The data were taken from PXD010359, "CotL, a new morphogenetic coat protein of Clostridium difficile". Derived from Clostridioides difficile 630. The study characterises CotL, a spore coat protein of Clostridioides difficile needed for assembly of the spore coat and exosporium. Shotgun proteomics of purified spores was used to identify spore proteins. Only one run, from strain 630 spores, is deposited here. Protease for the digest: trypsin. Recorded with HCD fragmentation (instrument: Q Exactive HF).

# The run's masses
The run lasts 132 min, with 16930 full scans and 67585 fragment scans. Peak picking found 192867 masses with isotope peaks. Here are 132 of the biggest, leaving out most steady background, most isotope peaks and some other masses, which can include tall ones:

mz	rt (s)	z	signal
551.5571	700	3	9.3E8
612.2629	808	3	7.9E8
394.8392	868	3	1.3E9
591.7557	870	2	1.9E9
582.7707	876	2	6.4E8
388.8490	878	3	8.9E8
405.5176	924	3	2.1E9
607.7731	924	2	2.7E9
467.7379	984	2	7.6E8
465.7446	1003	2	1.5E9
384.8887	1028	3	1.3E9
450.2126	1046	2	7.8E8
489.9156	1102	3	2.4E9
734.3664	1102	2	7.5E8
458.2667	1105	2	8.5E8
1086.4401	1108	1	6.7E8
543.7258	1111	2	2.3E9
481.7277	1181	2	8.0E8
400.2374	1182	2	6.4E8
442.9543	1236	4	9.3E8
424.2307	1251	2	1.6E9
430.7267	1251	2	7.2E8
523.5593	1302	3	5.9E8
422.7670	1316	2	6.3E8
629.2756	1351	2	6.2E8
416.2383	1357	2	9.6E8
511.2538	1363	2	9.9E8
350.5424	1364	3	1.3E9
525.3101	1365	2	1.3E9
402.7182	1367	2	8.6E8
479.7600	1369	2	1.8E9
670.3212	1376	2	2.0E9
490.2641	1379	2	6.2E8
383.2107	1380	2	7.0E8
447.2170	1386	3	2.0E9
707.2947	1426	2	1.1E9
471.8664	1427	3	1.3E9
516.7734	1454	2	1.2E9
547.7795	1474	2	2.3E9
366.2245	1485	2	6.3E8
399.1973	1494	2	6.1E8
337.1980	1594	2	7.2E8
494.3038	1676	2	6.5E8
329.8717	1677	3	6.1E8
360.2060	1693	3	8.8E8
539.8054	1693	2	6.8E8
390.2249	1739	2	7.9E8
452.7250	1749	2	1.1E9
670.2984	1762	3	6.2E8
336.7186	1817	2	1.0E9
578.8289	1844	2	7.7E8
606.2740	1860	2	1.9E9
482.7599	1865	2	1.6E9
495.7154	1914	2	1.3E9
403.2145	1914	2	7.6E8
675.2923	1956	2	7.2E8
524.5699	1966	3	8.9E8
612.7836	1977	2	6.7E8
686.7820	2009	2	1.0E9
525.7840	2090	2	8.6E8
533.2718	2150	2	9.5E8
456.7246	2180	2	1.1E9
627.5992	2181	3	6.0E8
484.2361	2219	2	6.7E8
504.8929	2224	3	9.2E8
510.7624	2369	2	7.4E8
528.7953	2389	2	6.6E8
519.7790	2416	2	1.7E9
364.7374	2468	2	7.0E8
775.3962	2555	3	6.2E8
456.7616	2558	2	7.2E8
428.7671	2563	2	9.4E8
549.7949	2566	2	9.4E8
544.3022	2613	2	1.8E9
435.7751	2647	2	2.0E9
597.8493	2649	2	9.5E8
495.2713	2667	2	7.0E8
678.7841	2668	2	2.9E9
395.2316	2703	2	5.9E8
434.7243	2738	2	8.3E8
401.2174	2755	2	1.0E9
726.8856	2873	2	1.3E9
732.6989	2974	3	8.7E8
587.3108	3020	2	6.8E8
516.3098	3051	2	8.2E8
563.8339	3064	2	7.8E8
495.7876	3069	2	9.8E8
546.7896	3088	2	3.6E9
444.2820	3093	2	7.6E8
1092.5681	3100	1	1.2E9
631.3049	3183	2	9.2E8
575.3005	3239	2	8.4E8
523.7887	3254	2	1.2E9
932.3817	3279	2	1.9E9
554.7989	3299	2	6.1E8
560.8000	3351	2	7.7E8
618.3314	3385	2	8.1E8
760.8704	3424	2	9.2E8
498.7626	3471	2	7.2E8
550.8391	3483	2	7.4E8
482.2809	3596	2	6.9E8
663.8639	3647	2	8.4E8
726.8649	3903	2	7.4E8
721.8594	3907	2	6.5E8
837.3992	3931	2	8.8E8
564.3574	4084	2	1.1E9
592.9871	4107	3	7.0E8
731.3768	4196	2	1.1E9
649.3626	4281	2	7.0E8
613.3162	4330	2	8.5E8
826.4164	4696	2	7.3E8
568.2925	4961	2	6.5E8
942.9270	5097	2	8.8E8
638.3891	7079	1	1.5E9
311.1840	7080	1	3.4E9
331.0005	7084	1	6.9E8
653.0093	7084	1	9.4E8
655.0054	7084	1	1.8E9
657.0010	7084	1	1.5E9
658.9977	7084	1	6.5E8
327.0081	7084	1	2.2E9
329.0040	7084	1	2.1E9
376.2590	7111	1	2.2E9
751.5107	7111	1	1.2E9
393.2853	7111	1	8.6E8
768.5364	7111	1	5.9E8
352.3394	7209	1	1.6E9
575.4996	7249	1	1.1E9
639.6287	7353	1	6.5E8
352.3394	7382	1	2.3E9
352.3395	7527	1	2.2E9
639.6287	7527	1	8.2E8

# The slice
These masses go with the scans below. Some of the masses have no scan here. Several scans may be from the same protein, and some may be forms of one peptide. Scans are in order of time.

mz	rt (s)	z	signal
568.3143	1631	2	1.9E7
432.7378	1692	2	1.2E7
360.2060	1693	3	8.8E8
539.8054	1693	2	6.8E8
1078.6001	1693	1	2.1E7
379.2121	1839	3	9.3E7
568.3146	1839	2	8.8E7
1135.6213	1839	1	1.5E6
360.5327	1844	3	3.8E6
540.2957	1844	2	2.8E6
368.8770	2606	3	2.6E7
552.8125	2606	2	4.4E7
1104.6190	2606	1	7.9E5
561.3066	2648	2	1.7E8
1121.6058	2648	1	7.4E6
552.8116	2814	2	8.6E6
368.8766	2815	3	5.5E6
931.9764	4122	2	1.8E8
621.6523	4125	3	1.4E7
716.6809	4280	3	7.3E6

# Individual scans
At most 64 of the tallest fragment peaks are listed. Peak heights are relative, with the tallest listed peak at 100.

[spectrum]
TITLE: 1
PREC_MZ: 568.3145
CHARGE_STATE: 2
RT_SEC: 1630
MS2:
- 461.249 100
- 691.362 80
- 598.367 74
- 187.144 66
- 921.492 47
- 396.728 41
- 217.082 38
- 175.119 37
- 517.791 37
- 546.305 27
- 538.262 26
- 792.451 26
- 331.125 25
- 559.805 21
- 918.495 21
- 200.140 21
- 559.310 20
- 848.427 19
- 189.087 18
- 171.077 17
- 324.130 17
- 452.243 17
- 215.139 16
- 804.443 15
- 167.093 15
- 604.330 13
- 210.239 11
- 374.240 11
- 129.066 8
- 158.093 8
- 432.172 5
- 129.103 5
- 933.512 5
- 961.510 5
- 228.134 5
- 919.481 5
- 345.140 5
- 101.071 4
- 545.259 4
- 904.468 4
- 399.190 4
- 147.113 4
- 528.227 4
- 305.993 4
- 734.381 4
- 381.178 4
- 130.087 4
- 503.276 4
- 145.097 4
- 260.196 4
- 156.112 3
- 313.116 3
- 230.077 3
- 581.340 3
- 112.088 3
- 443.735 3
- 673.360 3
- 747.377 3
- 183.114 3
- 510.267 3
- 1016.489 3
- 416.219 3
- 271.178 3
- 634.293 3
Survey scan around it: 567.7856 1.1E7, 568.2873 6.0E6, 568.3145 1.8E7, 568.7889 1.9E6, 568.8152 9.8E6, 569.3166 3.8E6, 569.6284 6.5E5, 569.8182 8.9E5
Possible sequences:
  TLEH[+57.0215]PVNIR (confidence 75%)
  anything else (confidence 25%)
Source protein: Spore-coat protein, manganese catalase (cotCB, Q189E4), if the peptide is right
Ion assignments:
175.119	y1
598.367	y5
792.451	y6
396.728	y6(2+)
921.492	y7
461.249	y7(2+)
517.791	y8(2+)
215.139	b2
538.262	b4
734.381	b6
848.427	b7
961.510	b8
158.093	y1-NH3
271.178	y2-NH3
581.340	y5-NH3
904.468	y7-NH3
452.243	y7-H2O(2+)
187.144	a2
510.267	a4
933.512	a8
559.310	precursor-H2O(2+)
559.805	precursor-NH3(2+)
200.140	internal NI-CO
228.134	internal NI
324.130	internal EH[+57.0215]
112.088	immonium R-NH3

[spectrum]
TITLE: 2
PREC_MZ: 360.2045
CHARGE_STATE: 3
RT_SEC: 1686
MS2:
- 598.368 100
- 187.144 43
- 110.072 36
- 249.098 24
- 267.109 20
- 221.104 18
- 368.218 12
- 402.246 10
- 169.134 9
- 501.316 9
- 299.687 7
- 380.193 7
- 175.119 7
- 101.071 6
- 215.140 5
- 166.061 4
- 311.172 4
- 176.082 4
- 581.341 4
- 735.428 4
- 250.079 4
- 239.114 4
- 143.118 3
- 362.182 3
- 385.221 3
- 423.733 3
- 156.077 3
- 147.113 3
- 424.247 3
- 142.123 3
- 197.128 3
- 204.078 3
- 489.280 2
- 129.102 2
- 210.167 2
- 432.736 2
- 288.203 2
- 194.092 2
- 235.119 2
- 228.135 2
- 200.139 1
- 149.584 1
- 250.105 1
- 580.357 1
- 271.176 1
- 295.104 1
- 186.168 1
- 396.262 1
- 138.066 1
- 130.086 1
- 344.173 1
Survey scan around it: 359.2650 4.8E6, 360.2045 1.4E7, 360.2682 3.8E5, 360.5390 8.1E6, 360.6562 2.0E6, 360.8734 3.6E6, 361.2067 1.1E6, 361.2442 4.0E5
Possible sequences:
  TLEHPVNIR (confidence 99%)
Source protein: Spore-coat protein, manganese catalase (cotCB, Q189E4)
Ion assignments:
175.119	y1
288.203	y2
402.246	y3
501.316	y4
598.368	y5
299.687	y5(2+)
735.428	y6
368.218	y6(2+)
432.736	y7(2+)
489.280	y8(2+)
215.140	b2
271.176	y2-NH3
385.221	y3-NH3
581.341	y5-NH3
423.733	y7-H2O(2+)
197.128	b2-H2O
187.144	a2
200.139	internal NI-CO
228.135	internal NI
235.119	internal HP
239.114	internal EH-CO
249.098	internal EH-H2O
267.109	internal EH
311.172	internal PVN
362.182	internal LEH-H2O
380.193	internal LEH
110.072	immonium H

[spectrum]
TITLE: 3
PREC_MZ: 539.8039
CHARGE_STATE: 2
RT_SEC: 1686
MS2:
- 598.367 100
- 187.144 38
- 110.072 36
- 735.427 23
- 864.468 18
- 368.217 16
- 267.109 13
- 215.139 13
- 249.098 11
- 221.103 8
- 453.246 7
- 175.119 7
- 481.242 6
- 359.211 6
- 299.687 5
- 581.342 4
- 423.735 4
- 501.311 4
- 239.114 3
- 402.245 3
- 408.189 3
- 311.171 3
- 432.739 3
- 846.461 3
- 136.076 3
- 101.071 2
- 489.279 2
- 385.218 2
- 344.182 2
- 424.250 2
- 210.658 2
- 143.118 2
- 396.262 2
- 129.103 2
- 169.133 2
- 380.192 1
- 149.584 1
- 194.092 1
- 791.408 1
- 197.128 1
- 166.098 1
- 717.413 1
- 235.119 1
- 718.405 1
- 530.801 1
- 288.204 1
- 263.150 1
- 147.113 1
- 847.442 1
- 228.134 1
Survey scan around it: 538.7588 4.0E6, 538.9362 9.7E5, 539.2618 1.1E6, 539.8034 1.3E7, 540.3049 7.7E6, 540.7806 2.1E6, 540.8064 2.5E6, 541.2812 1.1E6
The same neutral mass as scan 2, at another charge and at about the same time. Shared peaks include that scan's y3, y4, y5, y5(2+), y6, y6(2+), y7(2+) and y8(2+).
Possible sequences:
  TLEHPVNIR (confidence 99%)
Source protein: Spore-coat protein, manganese catalase (cotCB, Q189E4)
Ion assignments:
175.119	y1
288.204	y2
402.245	y3
501.311	y4
598.367	y5
299.687	y5(2+)
735.427	y6
368.217	y6(2+)
864.468	y7
432.739	y7(2+)
489.279	y8(2+)
215.139	b2
344.182	b3
481.242	b4
791.408	b7
385.218	y3-NH3
581.342	y5-NH3
718.405	y6-NH3
846.461	y7-H2O
847.442	y7-NH3
423.735	y7-H2O(2+)
197.128	b2-H2O
187.144	a2
453.246	a4
530.801	precursor-H2O(2+)
228.134	internal NI
235.119	internal HP
239.114	internal EH-CO
249.098	internal EH-H2O
267.109	internal EH
311.171	internal PVN
380.192	internal LEH
110.072	immonium H

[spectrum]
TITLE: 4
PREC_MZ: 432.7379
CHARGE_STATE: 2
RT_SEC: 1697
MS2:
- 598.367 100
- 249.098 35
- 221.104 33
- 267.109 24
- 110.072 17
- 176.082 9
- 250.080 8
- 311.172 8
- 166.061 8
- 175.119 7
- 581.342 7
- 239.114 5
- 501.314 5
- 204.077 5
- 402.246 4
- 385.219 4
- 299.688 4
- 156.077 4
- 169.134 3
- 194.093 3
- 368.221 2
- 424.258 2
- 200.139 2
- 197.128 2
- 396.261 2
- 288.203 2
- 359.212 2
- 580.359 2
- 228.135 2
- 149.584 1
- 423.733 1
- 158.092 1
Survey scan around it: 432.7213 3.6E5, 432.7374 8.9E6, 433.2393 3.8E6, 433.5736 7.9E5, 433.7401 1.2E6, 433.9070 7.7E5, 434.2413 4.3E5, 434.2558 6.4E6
Relative to scan 2, the neutral mass is about 214.13 Da lighter. The two peak together, so the shorter may have broken off the longer in the ion source. Shared peaks include scan 2's y1, y2, y3, y4, y5, y5(2+) and y6(2+).
Possible sequences:
  EHPVNIR (confidence 99%)
Source protein: Spore-coat protein, manganese catalase (cotCB, Q189E4)
Ion assignments:
175.119	y1
288.203	y2
402.246	y3
501.314	y4
598.367	y5
299.688	y5(2+)
368.221	y6(2+)
267.109	b2
158.092	y1-NH3
385.219	y3-NH3
581.342	y5-NH3
249.098	b2-H2O
239.114	a2
423.733	precursor-H2O(2+)
169.134	internal PV-CO
197.128	internal PV
200.139	internal NI-CO
228.135	internal NI
311.172	internal PVN
424.258	internal PVNI
110.072	immonium H

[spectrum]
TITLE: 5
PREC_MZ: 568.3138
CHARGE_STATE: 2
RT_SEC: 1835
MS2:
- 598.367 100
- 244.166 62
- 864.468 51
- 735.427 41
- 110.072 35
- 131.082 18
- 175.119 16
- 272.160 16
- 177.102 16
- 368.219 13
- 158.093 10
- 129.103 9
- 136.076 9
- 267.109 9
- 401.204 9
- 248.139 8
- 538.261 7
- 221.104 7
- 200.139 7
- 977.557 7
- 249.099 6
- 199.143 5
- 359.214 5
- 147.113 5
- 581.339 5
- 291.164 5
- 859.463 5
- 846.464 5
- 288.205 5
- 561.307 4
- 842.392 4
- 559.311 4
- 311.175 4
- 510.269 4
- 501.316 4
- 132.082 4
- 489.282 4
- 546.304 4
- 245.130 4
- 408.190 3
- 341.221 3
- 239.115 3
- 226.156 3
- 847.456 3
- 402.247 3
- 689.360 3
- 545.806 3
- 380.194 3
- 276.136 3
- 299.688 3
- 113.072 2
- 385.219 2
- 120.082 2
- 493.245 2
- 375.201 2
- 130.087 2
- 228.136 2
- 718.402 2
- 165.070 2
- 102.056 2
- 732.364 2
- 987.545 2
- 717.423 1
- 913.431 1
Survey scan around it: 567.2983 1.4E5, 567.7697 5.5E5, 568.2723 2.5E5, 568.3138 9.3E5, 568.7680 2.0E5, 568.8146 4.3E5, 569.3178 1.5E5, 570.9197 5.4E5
Compared with scan 3, the neutral mass is about 57.02 Da heavier. Shared peaks include scan 3's y3, y4, y5, y5(2+), y6, y6(2+), y7 and y8(2+). Moved by the same mass: that scan's b2 to 272.160, b3 to 401.204, b4 to 538.261.
Possible sequences:
  [+57.0215]-TLEHPVNIR (confidence 85%)
  anything else (confidence 15%)
Source protein: Spore-coat protein, manganese catalase (cotCB, Q189E4)
Ion assignments:
175.119	y1
288.205	y2
402.247	y3
501.316	y4
598.367	y5
299.688	y5(2+)
735.427	y6
368.219	y6(2+)
864.468	y7
977.557	y8
489.282	y8(2+)
272.160	b2
401.204	b3
538.261	b4
158.093	y1-NH3
385.219	y3-NH3
581.339	y5-NH3
718.402	y6-NH3
846.464	y7-H2O
131.082	a1
244.166	a2
510.269	a4
559.311	precursor-H2O(2+)
200.139	internal NI-CO
228.136	internal NI
239.115	internal EH-CO
249.099	internal EH-H2O
267.109	internal EH
311.175	internal PVN
380.194	internal LEH
102.056	immonium E
110.072	immonium H

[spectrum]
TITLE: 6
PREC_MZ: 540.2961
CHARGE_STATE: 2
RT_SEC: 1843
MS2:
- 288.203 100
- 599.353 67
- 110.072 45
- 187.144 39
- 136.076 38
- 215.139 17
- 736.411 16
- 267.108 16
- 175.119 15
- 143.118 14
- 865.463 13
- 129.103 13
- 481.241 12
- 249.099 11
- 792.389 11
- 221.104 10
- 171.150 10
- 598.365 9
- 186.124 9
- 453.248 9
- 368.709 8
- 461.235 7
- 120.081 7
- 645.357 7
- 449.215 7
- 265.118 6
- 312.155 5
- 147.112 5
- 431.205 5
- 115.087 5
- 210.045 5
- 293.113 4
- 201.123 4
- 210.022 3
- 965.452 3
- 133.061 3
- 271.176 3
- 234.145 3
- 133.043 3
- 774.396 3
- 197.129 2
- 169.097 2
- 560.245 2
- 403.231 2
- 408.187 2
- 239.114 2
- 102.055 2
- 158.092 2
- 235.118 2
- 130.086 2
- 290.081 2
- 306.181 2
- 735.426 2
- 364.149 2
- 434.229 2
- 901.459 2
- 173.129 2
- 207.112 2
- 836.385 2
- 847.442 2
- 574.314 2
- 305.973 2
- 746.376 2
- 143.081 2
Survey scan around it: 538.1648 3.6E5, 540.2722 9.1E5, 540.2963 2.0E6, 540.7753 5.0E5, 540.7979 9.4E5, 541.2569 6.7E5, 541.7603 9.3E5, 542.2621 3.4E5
Compared with scan 3, this peptide measures about 0.98 Da heavier. Shared peaks include scan 3's b2, b4, y1 and y2. Shifted by that mass, divided by the ion's charge: scan 3's b7 to 792.389, y3 to 403.231, y5 to 599.353, y6 to 736.411, y6(2+) to 368.709.
Possible sequences:
  TLEHPVN[+0.9840]IR (confidence 99%)
Source protein: Spore-coat protein, manganese catalase (cotCB, Q189E4)
Ion assignments:
175.119	y1
288.203	y2
403.231	y3
599.353	y5
736.411	y6
368.709	y6(2+)
215.139	b2
481.241	b4
792.389	b7
158.092	y1-NH3
271.176	y2-NH3
847.442	y7-H2O
197.129	b2-H2O
187.144	a2
453.248	a4
235.118	internal HP
239.114	internal EH-CO
249.099	internal EH-H2O
267.108	internal EH
312.155	internal PVN[+0.9840]
449.215	internal HPVN[+0.9840]
102.055	immonium E
110.072	immonium H

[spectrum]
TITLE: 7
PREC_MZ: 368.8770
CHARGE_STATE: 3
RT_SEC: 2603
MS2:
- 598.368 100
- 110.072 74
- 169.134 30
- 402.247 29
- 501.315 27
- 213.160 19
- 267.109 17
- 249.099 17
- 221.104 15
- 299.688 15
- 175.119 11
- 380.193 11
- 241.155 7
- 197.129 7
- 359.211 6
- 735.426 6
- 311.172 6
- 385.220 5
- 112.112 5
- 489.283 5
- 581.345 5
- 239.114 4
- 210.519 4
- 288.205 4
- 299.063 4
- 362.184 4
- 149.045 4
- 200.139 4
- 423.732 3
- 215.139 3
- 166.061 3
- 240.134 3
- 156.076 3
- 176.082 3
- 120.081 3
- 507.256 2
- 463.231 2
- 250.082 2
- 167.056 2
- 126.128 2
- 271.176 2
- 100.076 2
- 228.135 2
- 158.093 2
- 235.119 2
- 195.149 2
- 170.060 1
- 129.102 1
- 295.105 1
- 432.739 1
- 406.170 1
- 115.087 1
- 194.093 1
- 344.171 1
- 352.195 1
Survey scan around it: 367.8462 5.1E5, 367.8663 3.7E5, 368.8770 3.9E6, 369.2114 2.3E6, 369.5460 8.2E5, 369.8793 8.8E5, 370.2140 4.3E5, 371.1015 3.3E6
Relative to scan 3, the neutral mass is about 26.02 Da heavier. Recurring here: that scan's y2, y3, y4, y5, y5(2+), y6, y7(2+) and y8(2+). Shifted by that mass: that scan's b2 to 241.155, b4 to 507.256.
Possible sequences:
  [+26.0157]-TLEHPVNIR (confidence 85%)
  anything else (confidence 15%)
Source protein: Spore-coat protein, manganese catalase (cotCB, Q189E4)
Ion assignments:
175.119	y1
288.205	y2
402.247	y3
501.315	y4
598.368	y5
299.688	y5(2+)
735.426	y6
432.739	y7(2+)
489.283	y8(2+)
241.155	b2
507.256	b4
352.195	b6(2+)
158.093	y1-NH3
271.176	y2-NH3
385.220	y3-NH3
581.345	y5-NH3
423.732	y7-H2O(2+)
100.076	a1
213.160	a2
169.134	internal PV-CO
197.129	internal PV
200.139	internal NI-CO
228.135	internal NI
235.119	internal HP
239.114	internal EH-CO
249.099	internal EH-H2O
267.109	internal EH
311.172	internal PVN
362.184	internal LEH-H2O
380.193	internal LEH
463.231	internal EHPV
110.072	immonium H

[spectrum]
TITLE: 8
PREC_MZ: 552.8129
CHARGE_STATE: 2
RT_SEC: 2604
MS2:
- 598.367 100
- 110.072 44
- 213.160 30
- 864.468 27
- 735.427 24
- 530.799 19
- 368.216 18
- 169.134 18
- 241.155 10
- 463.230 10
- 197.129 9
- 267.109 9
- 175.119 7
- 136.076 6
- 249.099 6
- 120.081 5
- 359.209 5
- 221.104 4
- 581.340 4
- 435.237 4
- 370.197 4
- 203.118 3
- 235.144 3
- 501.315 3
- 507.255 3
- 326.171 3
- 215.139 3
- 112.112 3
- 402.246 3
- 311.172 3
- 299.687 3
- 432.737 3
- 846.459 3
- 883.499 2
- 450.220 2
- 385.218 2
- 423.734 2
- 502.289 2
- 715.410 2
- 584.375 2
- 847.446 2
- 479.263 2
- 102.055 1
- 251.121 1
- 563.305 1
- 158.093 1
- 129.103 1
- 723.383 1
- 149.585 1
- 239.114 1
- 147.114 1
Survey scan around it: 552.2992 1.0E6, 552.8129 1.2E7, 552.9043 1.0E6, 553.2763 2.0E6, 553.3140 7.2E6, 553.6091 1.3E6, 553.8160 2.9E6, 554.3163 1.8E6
Possible sequences:
  [+26.0157]-TLEHPVNIR (confidence 40%)
  anything else (confidence 60%)
Source protein: Spore-coat protein, manganese catalase (cotCB, Q189E4), if the peptide is right
Ion assignments:
175.119	y1
402.246	y3
501.315	y4
598.367	y5
299.687	y5(2+)
735.427	y6
368.216	y6(2+)
864.468	y7
432.737	y7(2+)
241.155	b2
370.197	b3
507.255	b4
158.093	y1-NH3
385.218	y3-NH3
581.340	y5-NH3
846.459	y7-H2O
847.446	y7-NH3
423.734	y7-H2O(2+)
213.160	a2
479.263	a4
169.134	internal PV-CO
197.129	internal PV
239.114	internal EH-CO
249.099	internal EH-H2O
267.109	internal EH
311.172	internal PVN
463.230	internal EHPV
102.055	immonium E
110.072	immonium H

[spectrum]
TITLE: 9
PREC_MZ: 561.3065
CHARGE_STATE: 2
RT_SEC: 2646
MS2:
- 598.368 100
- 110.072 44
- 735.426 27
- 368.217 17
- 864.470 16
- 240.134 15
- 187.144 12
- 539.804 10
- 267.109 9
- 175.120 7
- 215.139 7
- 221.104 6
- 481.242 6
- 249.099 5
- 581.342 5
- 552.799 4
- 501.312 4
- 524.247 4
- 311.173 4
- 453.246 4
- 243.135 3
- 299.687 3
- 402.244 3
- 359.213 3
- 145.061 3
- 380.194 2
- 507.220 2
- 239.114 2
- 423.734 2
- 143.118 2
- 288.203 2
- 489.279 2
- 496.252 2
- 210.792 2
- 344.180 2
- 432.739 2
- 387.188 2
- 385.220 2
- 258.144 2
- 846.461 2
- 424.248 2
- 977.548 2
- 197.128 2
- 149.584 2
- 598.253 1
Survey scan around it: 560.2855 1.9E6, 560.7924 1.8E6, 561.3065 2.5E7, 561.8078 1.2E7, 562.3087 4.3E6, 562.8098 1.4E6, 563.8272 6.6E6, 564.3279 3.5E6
Compared with scan 5, the neutral mass is about 14.01 Da lighter. The peaks in common include scan 5's y4, y5, y5(2+), y6, y6(2+), y7, y8 and y8(2+). Moved by the same mass: scan 5's b2 to 258.144, b3 to 387.188, b4 to 524.247.
Possible sequences:
  [+43.0058]-TLEHPVNIR (confidence 90%)
Source protein: Spore-coat protein, manganese catalase (cotCB, Q189E4)
Ion assignments:
175.120	y1
288.203	y2
402.244	y3
501.312	y4
598.368	y5
299.687	y5(2+)
735.426	y6
368.217	y6(2+)
864.470	y7
432.739	y7(2+)
977.548	y8
489.279	y8(2+)
145.061	b1
258.144	b2
387.188	b3
524.247	b4
385.220	y3-NH3
581.342	y5-NH3
846.461	y7-H2O
423.734	y7-H2O(2+)
240.134	b2-H2O
496.252	a4
552.799	precursor-NH3(2+)
197.128	internal PV
215.139	internal LE-CO
239.114	internal EH-CO
243.135	internal LE
249.099	internal EH-H2O
267.109	internal EH
311.173	internal PVN
380.194	internal LEH
110.072	immonium H

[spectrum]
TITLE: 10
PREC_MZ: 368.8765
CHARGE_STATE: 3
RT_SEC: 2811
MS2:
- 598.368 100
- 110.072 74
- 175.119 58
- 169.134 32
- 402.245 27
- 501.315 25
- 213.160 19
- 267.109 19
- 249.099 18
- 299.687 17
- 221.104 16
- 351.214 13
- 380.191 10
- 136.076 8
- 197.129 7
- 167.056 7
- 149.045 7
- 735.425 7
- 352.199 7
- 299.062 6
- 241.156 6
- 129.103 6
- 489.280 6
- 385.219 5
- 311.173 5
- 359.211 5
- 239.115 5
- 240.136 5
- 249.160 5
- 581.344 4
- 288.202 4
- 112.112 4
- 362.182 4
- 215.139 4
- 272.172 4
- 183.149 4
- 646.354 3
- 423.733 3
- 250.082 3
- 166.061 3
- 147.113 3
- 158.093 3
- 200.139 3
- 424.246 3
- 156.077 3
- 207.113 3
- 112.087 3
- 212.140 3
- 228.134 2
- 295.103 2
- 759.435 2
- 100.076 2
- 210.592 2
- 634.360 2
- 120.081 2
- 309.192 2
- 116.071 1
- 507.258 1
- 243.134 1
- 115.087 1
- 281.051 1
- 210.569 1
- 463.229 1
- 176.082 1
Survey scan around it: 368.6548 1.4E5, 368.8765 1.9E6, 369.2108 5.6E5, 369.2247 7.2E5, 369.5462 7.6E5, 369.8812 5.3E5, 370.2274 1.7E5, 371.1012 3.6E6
Same precursor as scan 7, but 3 min later. Recurring here: that scan's y1, y2, y3, y4, y5, y5(2+), y6 and y8(2+).
Possible sequences:
  [+26.0157]-TLEHPVNIR (confidence 90%)
Source protein: Spore-coat protein, manganese catalase (cotCB, Q189E4)
Ion assignments:
175.119	y1
288.202	y2
402.245	y3
501.315	y4
598.368	y5
299.687	y5(2+)
735.425	y6
489.280	y8(2+)
241.156	b2
507.258	b4
158.093	y1-NH3
385.219	y3-NH3
581.344	y5-NH3
423.733	y7-H2O(2+)
100.076	a1
213.160	a2
169.134	internal PV-CO
197.129	internal PV
200.139	internal NI-CO
215.139	internal LE-CO
228.134	internal NI
239.115	internal EH-CO
243.134	internal LE
249.099	internal EH-H2O
267.109	internal EH
311.173	internal PVN
362.182	internal LEH-H2O
380.191	internal LEH
463.229	internal EHPV
110.072	immonium H
112.087	immonium R-NH3

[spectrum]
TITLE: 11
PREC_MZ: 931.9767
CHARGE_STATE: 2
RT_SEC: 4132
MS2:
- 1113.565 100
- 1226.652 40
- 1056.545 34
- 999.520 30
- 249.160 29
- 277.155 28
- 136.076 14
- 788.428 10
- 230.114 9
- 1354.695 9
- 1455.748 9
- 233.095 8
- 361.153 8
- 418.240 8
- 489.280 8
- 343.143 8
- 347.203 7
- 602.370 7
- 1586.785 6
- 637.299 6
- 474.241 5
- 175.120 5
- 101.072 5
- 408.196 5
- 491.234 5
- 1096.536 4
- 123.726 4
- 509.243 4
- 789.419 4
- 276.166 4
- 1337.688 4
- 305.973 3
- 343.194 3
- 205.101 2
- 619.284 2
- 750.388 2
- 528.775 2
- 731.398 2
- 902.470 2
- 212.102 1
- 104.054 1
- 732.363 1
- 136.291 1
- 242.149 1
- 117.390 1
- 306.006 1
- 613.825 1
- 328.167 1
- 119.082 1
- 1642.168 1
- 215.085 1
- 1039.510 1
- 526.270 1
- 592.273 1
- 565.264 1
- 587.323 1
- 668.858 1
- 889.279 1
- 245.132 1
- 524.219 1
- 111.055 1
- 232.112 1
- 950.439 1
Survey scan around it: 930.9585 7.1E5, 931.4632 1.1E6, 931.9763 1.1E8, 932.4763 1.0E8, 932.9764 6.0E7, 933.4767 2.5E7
Possible sequences:
  YIMTQLGGPNGELAAATR (confidence 99%)
Source protein: Spore-coat protein, manganese catalase (cotCB, Q189E4)
Ion assignments:
175.120	y1
276.166	y2
347.203	y3
418.240	y4
489.280	y5
602.370	y6
731.398	y7
788.428	y8
902.470	y9
999.520	y10
1056.545	y11
528.775	y11(2+)
1113.565	y12
1226.652	y13
613.825	y13(2+)
1354.695	y14
1455.748	y15
1586.785	y16
277.155	b2
408.196	b3
509.243	b4
637.299	b5
750.388	b6
1039.510	y11-NH3
1096.536	y12-NH3
1337.688	y14-NH3
668.858	y14-H2O(2+)
491.234	b4-H2O
619.284	b5-H2O
732.363	b6-H2O
249.160	a2
205.101	internal MT-CO
212.102	internal PN
215.085	internal MT-H2O
230.114	internal TQ
233.095	internal MT
242.149	internal QL
245.132	internal IM
343.143	internal MTQ-H2O
361.153	internal MTQ
474.241	internal IMTQ
101.072	immonium Q
104.054	immonium M
136.076	immonium Y

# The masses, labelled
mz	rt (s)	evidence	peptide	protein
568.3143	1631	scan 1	TLEH[+57.0215]PVNIR (uncertain)	cotCB, if the peptide is right
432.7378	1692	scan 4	EHPVNIR	cotCB
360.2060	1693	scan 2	TLEHPVNIR	cotCB
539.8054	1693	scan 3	TLEHPVNIR	cotCB
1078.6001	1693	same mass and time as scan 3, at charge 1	TLEHPVNIR	cotCB
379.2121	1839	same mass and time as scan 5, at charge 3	[+57.0215]-TLEHPVNIR	cotCB
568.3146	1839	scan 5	[+57.0215]-TLEHPVNIR	cotCB
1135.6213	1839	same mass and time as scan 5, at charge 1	[+57.0215]-TLEHPVNIR	cotCB
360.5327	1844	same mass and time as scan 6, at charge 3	TLEHPVN[+0.9840]IR	cotCB
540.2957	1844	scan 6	TLEHPVN[+0.9840]IR	cotCB
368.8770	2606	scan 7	[+26.0157]-TLEHPVNIR	cotCB
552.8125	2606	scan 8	[+26.0157]-TLEHPVNIR (only a guess)	cotCB, if the peptide is right
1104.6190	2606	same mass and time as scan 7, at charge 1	[+26.0157]-TLEHPVNIR	cotCB
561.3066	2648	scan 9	[+43.0058]-TLEHPVNIR	cotCB
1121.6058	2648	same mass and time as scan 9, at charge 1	[+43.0058]-TLEHPVNIR	cotCB
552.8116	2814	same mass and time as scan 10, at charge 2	[+26.0157]-TLEHPVNIR	cotCB
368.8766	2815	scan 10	[+26.0157]-TLEHPVNIR	cotCB
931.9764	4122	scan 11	YIMTQLGGPNGELAAATR	cotCB
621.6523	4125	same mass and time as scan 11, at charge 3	YIMTQLGGPNGELAAATR	cotCB
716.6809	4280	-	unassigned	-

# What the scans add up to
- Scans 2, 3, 4, 5, 6, 7, 9, 10 and 11: 3 peptides of Spore-coat protein, manganese catalase (cotCB, Q189E4). These scans cover residues 7-15 and 24-41 of its 190 residues. Scans 1 and 8 may belong here too.